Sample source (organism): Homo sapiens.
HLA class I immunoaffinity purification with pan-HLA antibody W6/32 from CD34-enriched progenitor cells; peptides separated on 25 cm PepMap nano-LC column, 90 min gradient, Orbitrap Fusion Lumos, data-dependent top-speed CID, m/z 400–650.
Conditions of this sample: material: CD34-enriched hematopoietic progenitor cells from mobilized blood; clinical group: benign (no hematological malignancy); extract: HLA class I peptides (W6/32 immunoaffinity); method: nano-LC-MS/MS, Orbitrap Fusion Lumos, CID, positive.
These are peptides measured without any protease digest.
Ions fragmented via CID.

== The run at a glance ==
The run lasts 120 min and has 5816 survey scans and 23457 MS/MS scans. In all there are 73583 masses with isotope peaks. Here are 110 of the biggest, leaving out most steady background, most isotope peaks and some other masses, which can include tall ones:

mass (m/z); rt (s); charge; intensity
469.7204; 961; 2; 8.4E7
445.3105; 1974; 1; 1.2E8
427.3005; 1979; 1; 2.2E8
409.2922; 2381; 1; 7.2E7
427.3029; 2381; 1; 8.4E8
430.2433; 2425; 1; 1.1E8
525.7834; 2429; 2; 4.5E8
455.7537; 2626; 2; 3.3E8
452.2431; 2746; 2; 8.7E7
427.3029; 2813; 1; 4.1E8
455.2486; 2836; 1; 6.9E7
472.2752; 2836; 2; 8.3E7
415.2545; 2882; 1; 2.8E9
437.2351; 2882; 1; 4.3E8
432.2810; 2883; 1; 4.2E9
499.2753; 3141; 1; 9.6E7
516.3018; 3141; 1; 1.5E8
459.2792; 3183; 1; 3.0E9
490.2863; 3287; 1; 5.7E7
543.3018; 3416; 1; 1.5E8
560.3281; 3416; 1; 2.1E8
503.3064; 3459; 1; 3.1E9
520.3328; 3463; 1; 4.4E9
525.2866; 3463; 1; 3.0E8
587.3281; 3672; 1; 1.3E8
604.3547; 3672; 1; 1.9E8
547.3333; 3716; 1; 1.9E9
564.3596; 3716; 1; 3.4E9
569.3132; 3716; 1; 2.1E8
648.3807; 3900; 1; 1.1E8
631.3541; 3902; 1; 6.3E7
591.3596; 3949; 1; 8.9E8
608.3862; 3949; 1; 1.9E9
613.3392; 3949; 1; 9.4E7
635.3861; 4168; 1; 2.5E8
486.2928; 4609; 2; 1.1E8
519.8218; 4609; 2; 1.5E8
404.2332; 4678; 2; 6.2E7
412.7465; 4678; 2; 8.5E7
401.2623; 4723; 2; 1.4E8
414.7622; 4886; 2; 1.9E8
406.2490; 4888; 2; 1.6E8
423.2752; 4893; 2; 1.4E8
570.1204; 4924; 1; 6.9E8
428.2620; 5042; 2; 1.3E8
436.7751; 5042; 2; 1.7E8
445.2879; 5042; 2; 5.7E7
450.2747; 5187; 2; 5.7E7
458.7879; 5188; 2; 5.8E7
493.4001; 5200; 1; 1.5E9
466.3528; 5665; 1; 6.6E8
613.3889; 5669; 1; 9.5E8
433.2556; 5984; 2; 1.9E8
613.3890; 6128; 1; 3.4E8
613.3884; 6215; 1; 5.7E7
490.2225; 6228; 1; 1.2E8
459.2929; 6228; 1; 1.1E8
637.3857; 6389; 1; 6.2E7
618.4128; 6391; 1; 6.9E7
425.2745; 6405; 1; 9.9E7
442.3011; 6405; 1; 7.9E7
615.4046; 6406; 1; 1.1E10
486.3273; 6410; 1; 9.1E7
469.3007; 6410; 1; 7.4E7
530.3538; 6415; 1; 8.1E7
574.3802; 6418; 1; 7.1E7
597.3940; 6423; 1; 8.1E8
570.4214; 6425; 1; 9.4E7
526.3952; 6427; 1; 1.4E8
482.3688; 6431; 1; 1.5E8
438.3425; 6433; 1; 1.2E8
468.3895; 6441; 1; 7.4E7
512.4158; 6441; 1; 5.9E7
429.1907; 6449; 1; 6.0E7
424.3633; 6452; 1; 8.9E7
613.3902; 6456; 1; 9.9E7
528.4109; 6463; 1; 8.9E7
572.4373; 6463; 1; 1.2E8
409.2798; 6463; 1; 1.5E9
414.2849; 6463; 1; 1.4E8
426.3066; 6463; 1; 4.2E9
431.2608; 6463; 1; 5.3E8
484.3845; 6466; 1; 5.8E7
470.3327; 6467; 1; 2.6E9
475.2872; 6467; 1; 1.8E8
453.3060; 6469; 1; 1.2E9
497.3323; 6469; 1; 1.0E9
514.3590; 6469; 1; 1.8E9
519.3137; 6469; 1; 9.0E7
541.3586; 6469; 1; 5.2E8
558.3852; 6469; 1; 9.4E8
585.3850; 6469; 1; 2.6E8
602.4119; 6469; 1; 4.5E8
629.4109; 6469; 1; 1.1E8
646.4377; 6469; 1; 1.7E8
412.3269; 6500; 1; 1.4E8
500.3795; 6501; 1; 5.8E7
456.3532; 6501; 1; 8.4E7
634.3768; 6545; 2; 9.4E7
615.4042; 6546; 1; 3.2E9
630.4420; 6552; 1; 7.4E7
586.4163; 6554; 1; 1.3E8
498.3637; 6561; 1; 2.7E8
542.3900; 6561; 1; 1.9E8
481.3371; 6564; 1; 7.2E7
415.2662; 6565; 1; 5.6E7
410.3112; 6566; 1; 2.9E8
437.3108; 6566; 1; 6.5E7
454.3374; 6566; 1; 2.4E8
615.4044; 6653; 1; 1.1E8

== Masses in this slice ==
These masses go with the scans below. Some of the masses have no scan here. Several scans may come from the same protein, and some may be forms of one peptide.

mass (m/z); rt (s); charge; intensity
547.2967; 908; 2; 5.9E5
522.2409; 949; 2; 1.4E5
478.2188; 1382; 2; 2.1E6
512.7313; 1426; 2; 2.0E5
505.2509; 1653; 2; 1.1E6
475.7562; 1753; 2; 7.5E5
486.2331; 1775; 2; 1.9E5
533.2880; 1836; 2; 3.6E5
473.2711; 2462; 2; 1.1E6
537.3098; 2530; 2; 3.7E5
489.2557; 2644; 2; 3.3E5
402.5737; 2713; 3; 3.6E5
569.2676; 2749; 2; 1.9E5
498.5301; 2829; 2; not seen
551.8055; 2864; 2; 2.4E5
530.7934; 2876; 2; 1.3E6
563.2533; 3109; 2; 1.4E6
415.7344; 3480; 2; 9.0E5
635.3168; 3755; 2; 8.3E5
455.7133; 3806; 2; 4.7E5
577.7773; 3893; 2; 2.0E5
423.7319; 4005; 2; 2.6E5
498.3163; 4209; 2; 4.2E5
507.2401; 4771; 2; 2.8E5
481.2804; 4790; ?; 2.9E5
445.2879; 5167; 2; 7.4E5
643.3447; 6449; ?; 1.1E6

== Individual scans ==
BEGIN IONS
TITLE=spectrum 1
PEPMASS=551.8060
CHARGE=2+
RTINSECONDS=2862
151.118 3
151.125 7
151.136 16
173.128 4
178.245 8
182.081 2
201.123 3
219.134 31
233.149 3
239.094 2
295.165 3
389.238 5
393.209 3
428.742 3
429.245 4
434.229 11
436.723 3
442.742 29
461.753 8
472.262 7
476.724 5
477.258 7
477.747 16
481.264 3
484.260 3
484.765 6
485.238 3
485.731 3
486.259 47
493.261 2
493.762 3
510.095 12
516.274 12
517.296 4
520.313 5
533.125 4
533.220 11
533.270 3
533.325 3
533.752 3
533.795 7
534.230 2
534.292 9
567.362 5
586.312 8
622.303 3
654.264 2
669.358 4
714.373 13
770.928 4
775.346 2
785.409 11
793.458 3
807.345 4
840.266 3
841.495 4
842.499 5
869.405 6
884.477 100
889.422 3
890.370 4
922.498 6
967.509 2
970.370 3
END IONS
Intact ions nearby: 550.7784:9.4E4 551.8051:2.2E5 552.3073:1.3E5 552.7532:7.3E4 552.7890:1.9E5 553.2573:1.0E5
Labelled peaks:
m/z 219.134: y2+ +SL
m/z 389.238: y4+ +AV
m/z 517.296: y5+ +Q
m/z 586.312: b5+
m/z 714.373: b6+ +Q
m/z 785.409: b7+ +A
m/z 393.209: b7++
m/z 884.477: b8+ +V
m/z 442.742: b8++
m/z 486.259: b9++ +S
m/z 201.123: y2-H2O+
m/z 434.229: b8-NH3++
m/z 477.747: b9-NH3++
Best match: MRANIQAVSL, probability 99%

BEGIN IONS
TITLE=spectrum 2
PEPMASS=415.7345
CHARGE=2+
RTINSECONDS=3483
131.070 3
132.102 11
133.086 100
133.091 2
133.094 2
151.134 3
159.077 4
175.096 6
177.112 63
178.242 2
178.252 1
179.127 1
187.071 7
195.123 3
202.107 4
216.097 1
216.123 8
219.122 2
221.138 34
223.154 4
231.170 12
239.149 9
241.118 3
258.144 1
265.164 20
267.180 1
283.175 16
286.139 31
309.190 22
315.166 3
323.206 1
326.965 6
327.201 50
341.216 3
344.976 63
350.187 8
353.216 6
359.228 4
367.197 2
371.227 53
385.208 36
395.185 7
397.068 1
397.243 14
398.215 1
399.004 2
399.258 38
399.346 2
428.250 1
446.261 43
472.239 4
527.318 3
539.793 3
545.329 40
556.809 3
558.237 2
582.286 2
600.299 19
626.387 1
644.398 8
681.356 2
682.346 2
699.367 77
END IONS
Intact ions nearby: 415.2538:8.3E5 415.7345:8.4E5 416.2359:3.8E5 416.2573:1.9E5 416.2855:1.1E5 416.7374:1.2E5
Labelled peaks:
m/z 132.102: y1+ +L
m/z 231.170: y2+ +V
m/z 359.228: y3+ +Q
m/z 446.261: y4+ +S
m/z 545.329: y5+ +V
m/z 644.398: y6+ +V
m/z 187.071: b2+ +DA
m/z 286.139: b3+ +V
m/z 385.208: b4+ +V
m/z 472.239: b5+ +S
m/z 600.299: b6+ +Q
m/z 699.367: b7+ +V
m/z 341.216: y3-H2O+
m/z 428.250: y4-H2O+
m/z 527.318: y5-H2O+
m/z 626.387: y6-H2O+
m/z 367.197: b4-H2O+
m/z 582.286: b6-H2O+
m/z 681.356: b7-H2O+
m/z 682.346: b7-NH3+
m/z 159.077: a2+
m/z 258.144: a3+
m/z 315.166: int(VSQ)
Best match: DAVVSQVL, probability 99%

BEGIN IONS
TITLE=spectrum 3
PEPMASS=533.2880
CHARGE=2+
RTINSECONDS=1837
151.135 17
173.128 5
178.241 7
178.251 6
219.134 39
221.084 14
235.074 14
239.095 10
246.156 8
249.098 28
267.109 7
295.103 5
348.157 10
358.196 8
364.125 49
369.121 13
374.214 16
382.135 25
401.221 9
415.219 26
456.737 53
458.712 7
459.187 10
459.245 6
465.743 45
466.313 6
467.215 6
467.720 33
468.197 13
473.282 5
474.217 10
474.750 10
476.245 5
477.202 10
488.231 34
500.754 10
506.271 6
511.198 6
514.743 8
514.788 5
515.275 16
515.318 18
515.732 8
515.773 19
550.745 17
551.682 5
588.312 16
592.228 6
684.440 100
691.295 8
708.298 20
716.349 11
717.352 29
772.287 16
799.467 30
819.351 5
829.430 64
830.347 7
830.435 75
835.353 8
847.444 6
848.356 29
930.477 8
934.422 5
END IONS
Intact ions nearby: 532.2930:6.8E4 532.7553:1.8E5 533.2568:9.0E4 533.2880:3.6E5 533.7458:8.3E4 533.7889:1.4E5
Labelled peaks:
m/z 219.134: y2+ +TV
m/z 684.440: y6+
m/z 799.467: y7+ +D
m/z 267.109: b2+ +EH
m/z 382.135: b3+ +D
m/z 847.444: b7+
m/z 474.750: b8++ +T
m/z 249.098: b2-H2O+
m/z 364.125: b3-H2O+
m/z 716.349: b6-H2O+
m/z 829.430: b7-H2O+
m/z 415.219: b7-H2O++
m/z 930.477: b8-H2O+
m/z 465.743: b8-H2O++
m/z 466.313: int(PRVI)
Best match: EHDPRVITV, probability 99%

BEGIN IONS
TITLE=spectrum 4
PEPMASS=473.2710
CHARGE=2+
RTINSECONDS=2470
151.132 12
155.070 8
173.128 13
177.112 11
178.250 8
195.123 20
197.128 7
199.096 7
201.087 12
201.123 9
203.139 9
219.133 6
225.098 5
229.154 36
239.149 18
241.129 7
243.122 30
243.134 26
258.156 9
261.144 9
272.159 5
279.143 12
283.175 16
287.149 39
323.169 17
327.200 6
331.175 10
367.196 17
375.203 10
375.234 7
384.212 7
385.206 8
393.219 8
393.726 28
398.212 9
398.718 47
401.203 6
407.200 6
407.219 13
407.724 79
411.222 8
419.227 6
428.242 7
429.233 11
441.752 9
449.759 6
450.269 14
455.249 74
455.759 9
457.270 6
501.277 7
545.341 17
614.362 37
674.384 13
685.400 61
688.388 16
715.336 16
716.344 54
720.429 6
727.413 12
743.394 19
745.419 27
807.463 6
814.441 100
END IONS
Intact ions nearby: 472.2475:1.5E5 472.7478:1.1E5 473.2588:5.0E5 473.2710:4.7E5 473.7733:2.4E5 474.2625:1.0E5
Labelled peaks:
m/z 219.133: y2+ +SL
m/z 545.341: y5+ +GRI
m/z 674.384: y6+ +E
m/z 745.419: y7+ +A
m/z 201.123: b2+ +SI
m/z 272.159: b3+ +A
m/z 401.203: b4+ +E
m/z 727.413: b7+ +GRI
m/z 814.441: b8+ +S
m/z 407.724: b8++
m/z 398.718: b8-H2O++
m/z 173.128: a2+
Best match: SIAEGRISL, probability 50%; SLAEGLRTV, probability 30%

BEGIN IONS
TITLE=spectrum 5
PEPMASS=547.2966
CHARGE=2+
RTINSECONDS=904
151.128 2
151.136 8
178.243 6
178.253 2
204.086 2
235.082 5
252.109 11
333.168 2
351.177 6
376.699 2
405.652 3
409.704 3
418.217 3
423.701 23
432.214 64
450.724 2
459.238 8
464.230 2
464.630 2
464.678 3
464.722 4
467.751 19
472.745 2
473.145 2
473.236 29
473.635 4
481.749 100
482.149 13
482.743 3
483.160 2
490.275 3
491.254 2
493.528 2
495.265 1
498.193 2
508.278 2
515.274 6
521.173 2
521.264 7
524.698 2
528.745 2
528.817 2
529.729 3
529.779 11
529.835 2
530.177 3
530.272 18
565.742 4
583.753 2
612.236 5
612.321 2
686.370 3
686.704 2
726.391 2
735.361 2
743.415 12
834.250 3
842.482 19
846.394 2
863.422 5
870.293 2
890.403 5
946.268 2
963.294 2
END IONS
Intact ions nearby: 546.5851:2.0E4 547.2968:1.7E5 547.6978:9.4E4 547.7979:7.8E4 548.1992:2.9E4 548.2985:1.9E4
Labelled peaks:
m/z 743.415: y6+
m/z 842.482: y7+ +V
m/z 490.275: y8++ +H
m/z 252.109: b2+ +NH
m/z 351.177: b3+ +V
m/z 735.361: b6+ +RNN
m/z 863.422: b7+ +Q
m/z 432.214: b7++
m/z 481.749: b8++ +V
m/z 726.391: y6-NH3+
m/z 235.082: b2-NH3+
m/z 333.168: b3-H2O+
m/z 846.394: b7-NH3+
m/z 423.701: b7-NH3++
m/z 472.745: b8-H2O++
m/z 473.236: b8-NH3++
Best match: NHVRNNQVL, probability 99%

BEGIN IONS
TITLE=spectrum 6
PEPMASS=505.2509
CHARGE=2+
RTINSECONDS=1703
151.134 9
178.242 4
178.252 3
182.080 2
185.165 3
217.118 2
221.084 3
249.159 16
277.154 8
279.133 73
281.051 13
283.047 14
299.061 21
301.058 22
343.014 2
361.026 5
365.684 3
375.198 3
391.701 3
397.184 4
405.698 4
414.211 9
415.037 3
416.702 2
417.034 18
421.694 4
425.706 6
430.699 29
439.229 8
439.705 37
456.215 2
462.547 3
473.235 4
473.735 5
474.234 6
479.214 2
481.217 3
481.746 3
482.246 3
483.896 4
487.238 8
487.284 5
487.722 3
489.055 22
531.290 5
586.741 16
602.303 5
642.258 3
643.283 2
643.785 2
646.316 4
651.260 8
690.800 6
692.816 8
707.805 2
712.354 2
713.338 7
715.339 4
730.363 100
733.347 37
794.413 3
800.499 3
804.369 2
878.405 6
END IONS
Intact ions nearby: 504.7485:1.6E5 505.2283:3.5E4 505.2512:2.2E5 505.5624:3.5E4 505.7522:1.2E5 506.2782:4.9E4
Labelled peaks:
m/z 375.198: y3+ +ERA
m/z 531.290: y5+ +GV
m/z 646.316: y6+ +D
m/z 733.347: y7+ +S
m/z 277.154: b2+ +YL
m/z 479.214: b4+ +SD
m/z 715.339: y7-H2O+
m/z 249.159: a2+
Best match: YLSDGVERA, probability 90%

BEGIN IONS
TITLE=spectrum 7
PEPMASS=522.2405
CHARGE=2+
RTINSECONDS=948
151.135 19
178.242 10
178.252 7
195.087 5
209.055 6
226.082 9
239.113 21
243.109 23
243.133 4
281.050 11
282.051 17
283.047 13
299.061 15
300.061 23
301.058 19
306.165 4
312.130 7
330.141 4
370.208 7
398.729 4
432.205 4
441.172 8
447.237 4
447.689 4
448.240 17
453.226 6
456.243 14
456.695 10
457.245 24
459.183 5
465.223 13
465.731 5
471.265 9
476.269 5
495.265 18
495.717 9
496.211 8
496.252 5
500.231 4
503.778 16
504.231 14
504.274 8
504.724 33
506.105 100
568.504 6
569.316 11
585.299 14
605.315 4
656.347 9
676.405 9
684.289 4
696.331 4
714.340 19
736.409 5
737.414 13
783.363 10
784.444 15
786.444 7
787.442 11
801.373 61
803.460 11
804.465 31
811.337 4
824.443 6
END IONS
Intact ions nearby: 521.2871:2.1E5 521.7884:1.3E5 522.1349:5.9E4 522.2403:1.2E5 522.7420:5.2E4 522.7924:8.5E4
Labelled peaks:
m/z 370.208: y3+ +HTI
m/z 457.245: y4+ +S
m/z 585.299: y6+ +AG
m/z 714.340: y7+ +E
m/z 801.373: y8+ +S
m/z 465.223: y9++ +Q
m/z 243.109: b2+ +NQ
m/z 330.141: b3+ +S
m/z 459.183: b4+ +E
m/z 811.337: b8+
m/z 456.695: b9++ +T
m/z 496.252: y5-H2O+
m/z 696.331: y7-H2O+
m/z 783.363: y8-H2O+
m/z 226.082: b2-NH3+
m/z 312.130: b3-H2O+
m/z 441.172: b4-H2O+
m/z 447.689: b9-H2O++
Best match: NQSEAGSHTI, probability 50%; NQSEAGSHTL, probability 50%
Probably mixed in: THQKQISSL (2+), giving b2+ 239.113, y3+ 306.165, b4+ 495.265, b6+ 736.409, y7+ 803.460

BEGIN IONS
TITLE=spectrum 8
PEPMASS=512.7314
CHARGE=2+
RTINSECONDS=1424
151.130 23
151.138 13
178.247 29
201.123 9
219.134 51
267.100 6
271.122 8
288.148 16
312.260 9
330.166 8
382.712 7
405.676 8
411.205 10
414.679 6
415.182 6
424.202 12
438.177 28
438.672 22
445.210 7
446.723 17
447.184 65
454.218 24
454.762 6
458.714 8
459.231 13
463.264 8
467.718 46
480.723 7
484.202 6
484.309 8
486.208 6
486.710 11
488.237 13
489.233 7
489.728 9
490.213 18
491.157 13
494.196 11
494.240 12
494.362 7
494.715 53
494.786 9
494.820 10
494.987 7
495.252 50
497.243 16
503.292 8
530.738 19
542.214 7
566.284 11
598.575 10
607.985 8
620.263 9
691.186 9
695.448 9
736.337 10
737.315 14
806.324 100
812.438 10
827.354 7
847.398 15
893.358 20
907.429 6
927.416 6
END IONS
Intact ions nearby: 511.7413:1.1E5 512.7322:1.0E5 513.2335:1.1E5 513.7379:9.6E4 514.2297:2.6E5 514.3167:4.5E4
Labelled peaks:
m/z 219.134: y2+ +SL
m/z 737.315: y7+
m/z 288.148: b2+ +MR
m/z 620.263: b5+ +AM[Oxidation]N
m/z 806.324: b7+ +GE
m/z 893.358: b8+ +S
m/z 447.184: b8++
m/z 201.123: y2-H2O+
m/z 330.166: y3-H2O+
m/z 271.122: b2-NH3+
m/z 438.177: b8-H2O++
m/z 438.672: b8-NH3++
Best match: MRAM[Oxidation]NGESL, probability 95%

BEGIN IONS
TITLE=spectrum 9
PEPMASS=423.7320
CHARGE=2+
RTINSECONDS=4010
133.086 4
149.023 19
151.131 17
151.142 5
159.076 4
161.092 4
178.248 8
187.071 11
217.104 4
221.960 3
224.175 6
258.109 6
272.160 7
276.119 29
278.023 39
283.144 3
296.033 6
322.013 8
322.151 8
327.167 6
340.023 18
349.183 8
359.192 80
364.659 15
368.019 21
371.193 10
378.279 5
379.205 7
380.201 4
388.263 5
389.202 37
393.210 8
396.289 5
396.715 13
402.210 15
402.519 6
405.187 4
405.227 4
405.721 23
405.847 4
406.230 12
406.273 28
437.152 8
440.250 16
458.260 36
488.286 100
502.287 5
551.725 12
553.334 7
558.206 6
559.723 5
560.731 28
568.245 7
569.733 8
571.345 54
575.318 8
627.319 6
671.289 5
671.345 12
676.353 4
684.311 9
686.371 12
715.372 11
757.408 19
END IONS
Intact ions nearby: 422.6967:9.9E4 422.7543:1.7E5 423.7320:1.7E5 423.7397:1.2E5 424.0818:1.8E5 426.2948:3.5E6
Labelled peaks:
m/z 161.092: y2+ +AA
m/z 276.119: y3+ +D
m/z 389.202: y4+ +L
m/z 502.287: y5+ +I
m/z 676.353: y7+ +SS
m/z 458.260: b5+
m/z 571.345: b6+ +L
m/z 686.371: b7+ +D
m/z 757.408: b8+ +A
m/z 258.109: y3-H2O+
m/z 371.193: y4-H2O+
m/z 327.167: b4-H2O+
m/z 440.250: b5-H2O+
m/z 553.334: b6-H2O+
Best match: GLSSILDAA, probability 90%; EKSLIDAA, probability 5%

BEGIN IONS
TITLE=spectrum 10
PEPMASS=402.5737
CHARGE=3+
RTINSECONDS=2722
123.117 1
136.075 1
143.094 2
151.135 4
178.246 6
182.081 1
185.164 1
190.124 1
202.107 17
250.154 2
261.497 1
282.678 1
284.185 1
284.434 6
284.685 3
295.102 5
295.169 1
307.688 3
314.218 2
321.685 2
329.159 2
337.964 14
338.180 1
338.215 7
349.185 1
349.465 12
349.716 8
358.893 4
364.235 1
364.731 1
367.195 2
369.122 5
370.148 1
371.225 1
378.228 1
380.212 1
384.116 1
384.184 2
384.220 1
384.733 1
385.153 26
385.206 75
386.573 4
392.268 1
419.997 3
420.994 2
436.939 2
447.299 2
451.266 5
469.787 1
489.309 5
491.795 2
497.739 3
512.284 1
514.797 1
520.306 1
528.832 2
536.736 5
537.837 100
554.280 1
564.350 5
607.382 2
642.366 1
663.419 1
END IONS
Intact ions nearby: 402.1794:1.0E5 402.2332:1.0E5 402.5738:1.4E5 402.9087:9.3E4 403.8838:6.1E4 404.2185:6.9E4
Labelled peaks:
m/z 182.081: y1+ +Y
m/z 338.180: y2+ +R
m/z 451.266: y3+ +L
m/z 564.350: y4+ +I
m/z 282.678: y4++
m/z 663.419: y5+ +V
m/z 489.309: y8++ +SKV
m/z 537.837: y9++ +P
m/z 358.893: y9+++
m/z 642.366: b6+
m/z 321.685: b6++
m/z 378.228: b7++ +I
m/z 528.832: y9-H2O++
m/z 136.075: imm(Y)
Best match: MPSKVVILRY, probability 99%

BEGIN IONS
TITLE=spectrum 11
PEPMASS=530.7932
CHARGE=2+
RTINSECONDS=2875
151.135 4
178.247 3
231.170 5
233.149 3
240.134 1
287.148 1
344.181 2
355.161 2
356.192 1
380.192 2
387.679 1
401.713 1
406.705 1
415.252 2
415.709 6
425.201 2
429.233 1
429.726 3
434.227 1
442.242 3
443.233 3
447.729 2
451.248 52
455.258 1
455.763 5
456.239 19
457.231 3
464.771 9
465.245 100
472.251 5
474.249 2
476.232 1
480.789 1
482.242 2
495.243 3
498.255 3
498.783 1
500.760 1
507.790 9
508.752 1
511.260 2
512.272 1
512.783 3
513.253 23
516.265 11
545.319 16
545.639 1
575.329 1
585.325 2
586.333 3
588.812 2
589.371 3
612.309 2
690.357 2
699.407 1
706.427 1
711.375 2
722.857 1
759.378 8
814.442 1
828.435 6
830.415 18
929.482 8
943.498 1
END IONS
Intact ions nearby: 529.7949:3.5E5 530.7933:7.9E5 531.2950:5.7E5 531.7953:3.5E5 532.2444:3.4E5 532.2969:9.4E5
Labelled peaks:
m/z 231.170: y2+ +VL
m/z 706.427: y6+
m/z 240.134: b2+ +[Gln->pyro-Glu]-QK
m/z 355.161: b3+ +D
m/z 511.260: b4+ +R
m/z 612.309: b5+ +T
m/z 759.378: b6+ +F
m/z 380.192: b6++
m/z 830.415: b7+ +A
m/z 415.709: b7++
m/z 929.482: b8+ +V
m/z 465.245: b8++
m/z 406.705: b7-H2O++
m/z 456.239: b8-H2O++
Best match: [Gln->pyro-Glu]-QKDRTFAVL, probability 95%

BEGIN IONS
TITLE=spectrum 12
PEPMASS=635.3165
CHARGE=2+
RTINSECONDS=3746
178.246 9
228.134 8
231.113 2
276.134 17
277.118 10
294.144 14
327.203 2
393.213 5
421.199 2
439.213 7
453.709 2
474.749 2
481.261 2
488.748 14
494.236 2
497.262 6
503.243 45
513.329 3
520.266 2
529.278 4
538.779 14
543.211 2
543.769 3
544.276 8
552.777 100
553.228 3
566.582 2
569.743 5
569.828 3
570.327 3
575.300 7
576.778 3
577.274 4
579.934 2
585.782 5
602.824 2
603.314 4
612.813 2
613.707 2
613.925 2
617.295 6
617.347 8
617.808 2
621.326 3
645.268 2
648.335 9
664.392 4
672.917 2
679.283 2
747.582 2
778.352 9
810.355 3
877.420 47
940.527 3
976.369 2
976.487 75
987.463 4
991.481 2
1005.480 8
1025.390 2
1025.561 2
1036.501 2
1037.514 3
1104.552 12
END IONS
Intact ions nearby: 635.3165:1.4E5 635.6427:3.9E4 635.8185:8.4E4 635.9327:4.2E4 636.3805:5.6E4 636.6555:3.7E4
Labelled peaks:
m/z 294.144: y2+ +QF
m/z 393.213: y3+ +V
m/z 621.326: y5+ +EV
m/z 585.782: y9++
m/z 520.266: b4+
m/z 778.352: b6+ +EE
m/z 877.420: b7+ +V
m/z 439.213: b7++
m/z 976.487: b8+ +V
m/z 488.748: b8++
m/z 1104.552: b9+ +Q
m/z 552.777: b9++
m/z 276.134: y2-H2O+
m/z 277.118: y2-NH3+
m/z 603.314: y5-H2O+
m/z 576.778: y9-H2O++
m/z 577.274: y9-NH3++
m/z 543.769: b9-H2O++
m/z 228.134: int(VQ)
m/z 327.203: int(VVQ)
m/z 421.199: int(PWH)
m/z 679.283: int(PWHEE)
Best match: VPWHEEVVQF, probability 99%

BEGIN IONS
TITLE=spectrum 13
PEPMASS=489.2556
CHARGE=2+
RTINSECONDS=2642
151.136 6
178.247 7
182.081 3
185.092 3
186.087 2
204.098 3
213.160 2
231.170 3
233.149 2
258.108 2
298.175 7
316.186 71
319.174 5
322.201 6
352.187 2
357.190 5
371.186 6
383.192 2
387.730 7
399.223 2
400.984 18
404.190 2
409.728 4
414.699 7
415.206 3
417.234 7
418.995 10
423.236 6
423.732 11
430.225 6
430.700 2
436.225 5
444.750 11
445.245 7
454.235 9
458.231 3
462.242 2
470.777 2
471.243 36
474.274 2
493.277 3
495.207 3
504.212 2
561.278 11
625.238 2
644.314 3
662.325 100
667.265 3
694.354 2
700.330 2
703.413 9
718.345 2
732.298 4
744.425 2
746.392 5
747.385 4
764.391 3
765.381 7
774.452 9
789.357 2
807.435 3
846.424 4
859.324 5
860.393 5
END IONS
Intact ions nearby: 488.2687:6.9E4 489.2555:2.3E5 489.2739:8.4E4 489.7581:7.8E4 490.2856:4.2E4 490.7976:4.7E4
Labelled peaks:
m/z 316.186: y3+ +PSL
m/z 417.234: y4+ +T
m/z 561.278: b5+
m/z 662.325: b6+ +T
m/z 298.175: y3-H2O+
m/z 399.223: y4-H2O+
m/z 644.314: b6-H2O+
m/z 371.186: b7-H2O++
m/z 414.699: b8-H2O++
m/z 185.092: int(PS)
Best match: ARDFATPSL, probability 85%

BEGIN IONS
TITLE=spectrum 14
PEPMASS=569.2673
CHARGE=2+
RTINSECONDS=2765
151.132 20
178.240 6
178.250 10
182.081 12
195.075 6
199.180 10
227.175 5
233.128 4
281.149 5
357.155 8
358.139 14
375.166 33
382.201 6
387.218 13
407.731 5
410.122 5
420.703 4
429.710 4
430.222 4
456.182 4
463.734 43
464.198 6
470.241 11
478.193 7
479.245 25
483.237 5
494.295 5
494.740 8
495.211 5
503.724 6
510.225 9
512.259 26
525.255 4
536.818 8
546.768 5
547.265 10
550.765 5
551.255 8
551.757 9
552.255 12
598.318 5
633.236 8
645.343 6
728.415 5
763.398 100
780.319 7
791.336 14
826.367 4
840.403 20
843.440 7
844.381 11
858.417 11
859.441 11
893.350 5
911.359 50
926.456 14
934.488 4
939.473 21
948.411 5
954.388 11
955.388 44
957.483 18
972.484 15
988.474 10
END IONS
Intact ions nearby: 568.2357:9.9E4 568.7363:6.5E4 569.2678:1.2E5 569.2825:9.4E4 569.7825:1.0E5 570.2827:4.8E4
Labelled peaks:
m/z 410.122: y3+ +DEM[Oxidation]
m/z 780.319: y6+ +DRV
m/z 911.359: y7+ +M
m/z 456.182: y7++
m/z 227.175: b2+ +LL
m/z 728.415: b6+
m/z 843.440: b7+ +D
m/z 972.484: b8+ +E
m/z 893.350: y7-H2O+
m/z 503.724: y8-H2O++
m/z 199.180: a2+
Best match: LLMDRVDEM[Oxidation], probability 85%; LLM[Oxidation]DRVDEM, probability 15%

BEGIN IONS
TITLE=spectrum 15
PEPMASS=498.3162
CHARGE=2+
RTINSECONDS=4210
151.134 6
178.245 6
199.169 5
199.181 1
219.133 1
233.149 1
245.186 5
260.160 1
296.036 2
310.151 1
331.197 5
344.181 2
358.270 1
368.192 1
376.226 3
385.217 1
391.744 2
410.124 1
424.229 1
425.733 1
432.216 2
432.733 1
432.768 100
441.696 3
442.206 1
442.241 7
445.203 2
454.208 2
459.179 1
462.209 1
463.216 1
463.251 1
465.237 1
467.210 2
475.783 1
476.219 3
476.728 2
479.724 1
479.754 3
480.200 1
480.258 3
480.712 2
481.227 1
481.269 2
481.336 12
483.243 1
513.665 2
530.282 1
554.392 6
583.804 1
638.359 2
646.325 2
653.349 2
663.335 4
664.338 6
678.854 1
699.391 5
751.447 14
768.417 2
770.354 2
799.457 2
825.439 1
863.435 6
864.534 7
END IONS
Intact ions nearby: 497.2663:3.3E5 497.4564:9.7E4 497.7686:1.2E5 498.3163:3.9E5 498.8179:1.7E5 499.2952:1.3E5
Labelled peaks:
m/z 245.186: y2+ +II
m/z 358.270: y3+ +L
m/z 554.392: y5+ +PV
m/z 442.241: b4+
m/z 638.359: b6+ +PV
m/z 751.447: b7+ +L
m/z 376.226: b7++
m/z 864.534: b8+ +I
m/z 432.768: b8++
m/z 424.229: b4-H2O+
Best match: DRAVPVLII, probability 85%

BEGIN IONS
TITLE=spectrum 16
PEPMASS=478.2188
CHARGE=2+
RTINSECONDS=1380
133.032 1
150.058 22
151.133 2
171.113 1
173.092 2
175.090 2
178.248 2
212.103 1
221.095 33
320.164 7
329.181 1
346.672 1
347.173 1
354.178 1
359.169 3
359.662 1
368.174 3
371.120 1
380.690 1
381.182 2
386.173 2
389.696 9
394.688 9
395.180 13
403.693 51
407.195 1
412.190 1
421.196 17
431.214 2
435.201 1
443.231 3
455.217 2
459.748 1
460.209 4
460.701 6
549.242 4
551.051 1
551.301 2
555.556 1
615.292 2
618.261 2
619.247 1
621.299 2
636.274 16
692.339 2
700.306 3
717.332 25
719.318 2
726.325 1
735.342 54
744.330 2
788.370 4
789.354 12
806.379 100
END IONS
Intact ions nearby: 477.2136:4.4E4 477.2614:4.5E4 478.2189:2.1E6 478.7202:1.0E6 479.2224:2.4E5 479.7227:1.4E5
Labelled peaks:
m/z 150.058: y1+ +M
m/z 221.095: y2+ +A
m/z 320.164: y3+ +V
m/z 407.195: y4+ +S
m/z 615.292: y6+ +HA
m/z 744.330: y7+ +E
m/z 421.196: y8++ +P
m/z 212.103: b2+ +NP
m/z 549.242: b5+ +EHA
m/z 636.274: b6+ +S
m/z 735.342: b7+ +V
m/z 368.174: b7++
m/z 806.379: b8+ +A
m/z 403.693: b8++
m/z 726.325: y7-H2O+
m/z 412.190: y8-H2O++
m/z 618.261: b6-H2O+
m/z 619.247: b6-NH3+
m/z 717.332: b7-H2O+
m/z 359.169: b7-H2O++
m/z 359.662: b7-NH3++
m/z 788.370: b8-H2O+
m/z 789.354: b8-NH3+
m/z 394.688: b8-H2O++
m/z 395.180: b8-NH3++
m/z 171.113: int(VA)
m/z 329.181: int(ASVA)
m/z 435.201: int(PEHA)
m/z 621.299: int(PEHASV)
Best match: NPEHASVAM, probability 99%

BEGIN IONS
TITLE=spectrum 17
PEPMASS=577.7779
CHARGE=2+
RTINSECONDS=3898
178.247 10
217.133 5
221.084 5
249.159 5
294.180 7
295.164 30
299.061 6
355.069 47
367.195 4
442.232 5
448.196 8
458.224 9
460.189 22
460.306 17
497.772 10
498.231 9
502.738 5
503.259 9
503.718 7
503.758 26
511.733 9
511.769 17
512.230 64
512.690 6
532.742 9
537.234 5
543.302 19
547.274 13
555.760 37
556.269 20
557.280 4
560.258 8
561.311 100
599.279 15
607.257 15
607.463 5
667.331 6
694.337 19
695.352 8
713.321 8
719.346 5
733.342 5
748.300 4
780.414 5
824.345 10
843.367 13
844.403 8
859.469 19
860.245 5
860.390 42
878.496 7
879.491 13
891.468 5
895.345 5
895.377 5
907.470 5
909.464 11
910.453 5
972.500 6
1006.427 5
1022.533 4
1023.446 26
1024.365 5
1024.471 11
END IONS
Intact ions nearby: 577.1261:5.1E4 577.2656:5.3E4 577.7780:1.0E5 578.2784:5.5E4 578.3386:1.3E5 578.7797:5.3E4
Labelled peaks:
m/z 295.164: y2+ +YL
m/z 442.232: y3+ +F
m/z 556.269: y4+ +N
m/z 599.279: b5+
m/z 713.321: b6+ +N
m/z 860.390: b7+ +F
m/z 1023.446: b8+ +Y
m/z 895.377: y7-NH3+
m/z 843.367: b7-NH3+
m/z 1006.427: b8-NH3+
Best match: ELNNQNFYL, probability 99%
Probably mixed in: FPEIDLEKY (2+), giving y5+ 667.331, y6+ 780.414, b7+ 844.403, b8+ 972.500

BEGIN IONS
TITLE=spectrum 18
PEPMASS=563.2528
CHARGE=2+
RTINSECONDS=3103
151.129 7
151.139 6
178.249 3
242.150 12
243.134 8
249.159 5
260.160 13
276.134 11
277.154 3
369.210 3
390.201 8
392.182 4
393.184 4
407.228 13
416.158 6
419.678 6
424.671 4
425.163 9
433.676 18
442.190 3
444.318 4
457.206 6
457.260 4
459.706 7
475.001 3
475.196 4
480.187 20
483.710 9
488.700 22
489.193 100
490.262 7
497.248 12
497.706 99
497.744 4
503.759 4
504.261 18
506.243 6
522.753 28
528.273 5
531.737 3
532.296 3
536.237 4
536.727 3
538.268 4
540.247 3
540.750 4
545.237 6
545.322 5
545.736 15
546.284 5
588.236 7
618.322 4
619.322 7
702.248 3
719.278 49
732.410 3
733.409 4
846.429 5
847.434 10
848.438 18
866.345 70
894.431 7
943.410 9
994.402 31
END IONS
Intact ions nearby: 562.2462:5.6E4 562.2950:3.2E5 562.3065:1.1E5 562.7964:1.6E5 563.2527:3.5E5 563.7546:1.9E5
Labelled peaks:
m/z 260.160: y2+ +QI
m/z 407.228: y3+ +F
m/z 538.268: y4+ +M
m/z 588.236: b5+
m/z 719.278: b6+ +M
m/z 866.345: b7+ +F
m/z 433.676: b7++
m/z 994.402: b8+ +Q
m/z 497.706: b8++
m/z 242.150: y2-H2O+
m/z 243.134: y2-NH3+
m/z 390.201: y3-NH3+
m/z 702.248: b6-NH3+
m/z 424.671: b7-H2O++
m/z 425.163: b7-NH3++
m/z 488.700: b8-H2O++
m/z 489.193: b8-NH3++
m/z 276.134: int(FQ)
Best match: SRDDNMFQI, probability 99%

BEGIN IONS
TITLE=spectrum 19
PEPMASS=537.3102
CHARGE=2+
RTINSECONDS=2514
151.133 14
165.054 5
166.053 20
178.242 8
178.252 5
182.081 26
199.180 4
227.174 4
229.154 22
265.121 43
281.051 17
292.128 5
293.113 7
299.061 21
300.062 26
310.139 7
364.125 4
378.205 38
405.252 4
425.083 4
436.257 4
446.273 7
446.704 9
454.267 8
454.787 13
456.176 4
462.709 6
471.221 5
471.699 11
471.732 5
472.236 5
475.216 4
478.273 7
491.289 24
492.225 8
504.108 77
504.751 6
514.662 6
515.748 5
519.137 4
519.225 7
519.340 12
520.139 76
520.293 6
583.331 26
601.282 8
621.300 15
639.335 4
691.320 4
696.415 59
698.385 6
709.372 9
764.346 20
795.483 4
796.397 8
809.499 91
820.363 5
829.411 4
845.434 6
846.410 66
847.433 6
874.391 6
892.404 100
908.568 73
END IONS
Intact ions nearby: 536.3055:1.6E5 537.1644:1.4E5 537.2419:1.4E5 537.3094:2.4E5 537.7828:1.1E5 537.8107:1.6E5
Labelled peaks:
m/z 166.053: y1+ +M[Oxidation]
m/z 265.121: y2+ +V
m/z 378.205: y3+ +I
m/z 491.289: y4+ +I
m/z 583.331: b5+
m/z 696.415: b6+ +I
m/z 809.499: b7+ +I
m/z 405.252: b7++
m/z 908.568: b8+ +V
m/z 454.787: b8++
m/z 446.273: b8-NH3++
Best match: VRNNVIIVM[Oxidation], probability 99%

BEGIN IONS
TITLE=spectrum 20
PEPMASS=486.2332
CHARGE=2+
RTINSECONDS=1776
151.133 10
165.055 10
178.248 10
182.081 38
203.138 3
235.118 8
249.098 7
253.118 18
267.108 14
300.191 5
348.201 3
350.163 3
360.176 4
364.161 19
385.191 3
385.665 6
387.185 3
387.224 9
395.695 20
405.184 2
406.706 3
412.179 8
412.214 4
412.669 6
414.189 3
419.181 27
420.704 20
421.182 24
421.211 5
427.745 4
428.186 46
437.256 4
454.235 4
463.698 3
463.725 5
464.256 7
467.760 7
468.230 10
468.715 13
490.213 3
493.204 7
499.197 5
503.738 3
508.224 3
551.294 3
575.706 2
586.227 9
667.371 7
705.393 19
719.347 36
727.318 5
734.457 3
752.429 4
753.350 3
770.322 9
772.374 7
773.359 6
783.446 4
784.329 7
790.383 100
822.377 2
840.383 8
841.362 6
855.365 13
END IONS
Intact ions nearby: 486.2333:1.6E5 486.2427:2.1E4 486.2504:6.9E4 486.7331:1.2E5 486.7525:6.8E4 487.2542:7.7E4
Labelled peaks:
m/z 182.081: y1+ +Y
m/z 253.118: y2+ +A
m/z 235.118: b2+ +HP
m/z 364.161: b3+ +E
m/z 719.347: b7+
m/z 360.176: b7++
m/z 790.383: b8+ +A
m/z 395.695: b8++
m/z 772.374: b8-H2O+
m/z 773.359: b8-NH3+
m/z 387.185: b8-NH3++
Best match: HPELNGAAY, probability 99%

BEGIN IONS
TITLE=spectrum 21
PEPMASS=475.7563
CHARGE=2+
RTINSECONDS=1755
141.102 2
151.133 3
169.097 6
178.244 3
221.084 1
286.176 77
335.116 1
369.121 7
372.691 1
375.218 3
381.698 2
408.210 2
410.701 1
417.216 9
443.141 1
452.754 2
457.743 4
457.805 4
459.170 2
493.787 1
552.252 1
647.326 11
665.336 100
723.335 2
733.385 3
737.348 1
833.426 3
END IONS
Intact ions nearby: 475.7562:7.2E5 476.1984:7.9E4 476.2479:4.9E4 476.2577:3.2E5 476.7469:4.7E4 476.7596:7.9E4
Labelled peaks:
m/z 286.176: y3+ +PAV
m/z 552.252: b5+
m/z 665.336: b6+ +I
m/z 381.698: b7++ +P
m/z 833.426: b8+ +A
m/z 417.216: b8++
m/z 647.326: b6-H2O+
m/z 372.691: b7-H2O++
m/z 408.210: b8-H2O++
m/z 141.102: int(PA-CO)
m/z 169.097: int(PA)
Best match: AHQQSIPAV, probability 99%

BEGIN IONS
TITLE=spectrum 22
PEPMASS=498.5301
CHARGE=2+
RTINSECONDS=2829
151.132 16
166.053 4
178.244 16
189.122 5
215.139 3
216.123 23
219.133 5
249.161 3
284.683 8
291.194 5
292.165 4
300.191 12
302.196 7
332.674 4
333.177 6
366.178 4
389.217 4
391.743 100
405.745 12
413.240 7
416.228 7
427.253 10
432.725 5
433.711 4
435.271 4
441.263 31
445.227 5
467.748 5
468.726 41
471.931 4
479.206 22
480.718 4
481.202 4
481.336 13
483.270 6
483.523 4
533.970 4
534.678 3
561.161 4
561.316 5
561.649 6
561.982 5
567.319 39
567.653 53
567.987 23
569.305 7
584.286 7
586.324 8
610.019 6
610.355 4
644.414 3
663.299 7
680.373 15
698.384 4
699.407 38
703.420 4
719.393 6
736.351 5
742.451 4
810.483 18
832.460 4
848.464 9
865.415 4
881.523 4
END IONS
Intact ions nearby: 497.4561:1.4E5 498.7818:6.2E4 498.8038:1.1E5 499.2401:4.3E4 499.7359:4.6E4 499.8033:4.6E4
Labelled peaks: -
Best match: none found

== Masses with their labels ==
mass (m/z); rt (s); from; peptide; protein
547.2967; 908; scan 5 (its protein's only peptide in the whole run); NHVRNNQVL; RPIA (rests on one peptide)
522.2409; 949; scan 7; NQSEAGSHTI (I or L uncertain); HLA-E (or a close relative)
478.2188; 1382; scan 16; NPEHASVAM; RBM3
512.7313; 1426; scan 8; MRAM[Oxidation]NGESL; RBM3
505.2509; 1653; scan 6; YLSDGVERA; CTBP1
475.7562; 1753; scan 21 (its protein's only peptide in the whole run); AHQQSIPAV; ATP6V1F (rests on one peptide)
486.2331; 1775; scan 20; HPELNGAAY; CTBP1
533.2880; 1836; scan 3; EHDPRVITV; DHRS12
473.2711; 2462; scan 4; SIAEGRISL (only a guess); -
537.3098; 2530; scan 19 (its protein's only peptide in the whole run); VRNNVIIVM[Oxidation]; NCAPD3 (rests on one peptide)
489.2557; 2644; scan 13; ARDFATPSL; RNF213
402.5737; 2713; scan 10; MPSKVVILRY; CIT
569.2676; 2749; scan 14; LLMDRVDEM[Oxidation] (site uncertain); EIF3H
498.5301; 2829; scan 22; no label; -
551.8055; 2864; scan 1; MRANIQAVSL; CHMP2A
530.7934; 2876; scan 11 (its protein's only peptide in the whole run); [Gln->pyro-Glu]-QKDRTFAVL; CRBN (rests on one peptide)
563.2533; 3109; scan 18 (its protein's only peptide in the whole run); SRDDNMFQI; SUB1 (rests on one peptide)
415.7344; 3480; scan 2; DAVVSQVL; CHMP2A
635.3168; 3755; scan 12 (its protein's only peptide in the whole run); VPWHEEVVQF; TYW1B (or a close relative) (rests on one peptide)
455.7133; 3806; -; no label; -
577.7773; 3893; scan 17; ELNNQNFYL; CIT
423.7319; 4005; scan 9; GLSSILDAA; ARHGEF1
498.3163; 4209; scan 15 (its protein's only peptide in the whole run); DRAVPVLII; TMEM230 (rests on one peptide)
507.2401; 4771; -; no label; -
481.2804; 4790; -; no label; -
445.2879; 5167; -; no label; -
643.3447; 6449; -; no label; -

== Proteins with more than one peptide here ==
- Scans 1 and 2: 2 peptides of Charged multivesicular body protein 2a (CHMP2A, O43633). These scans cover residues 79-88 and 161-168 of its 222 residues.
- Scans 6 and 20: 2 peptides of C-terminal-binding protein 1 (CTBP1, Q13363). These scans cover residues 206-214 and 371-379 of its 440 residues.
- Scans 8 and 16: 2 peptides of RNA-binding protein 3 (RBM3, P98179). These scans cover residues 56-72 of its 157 residues.
- Scans 10 and 17: 2 peptides of Citron Rho-interacting kinase (CIT, O14578). These scans cover residues 962-970 and 1706-1715 of its 2027 residues.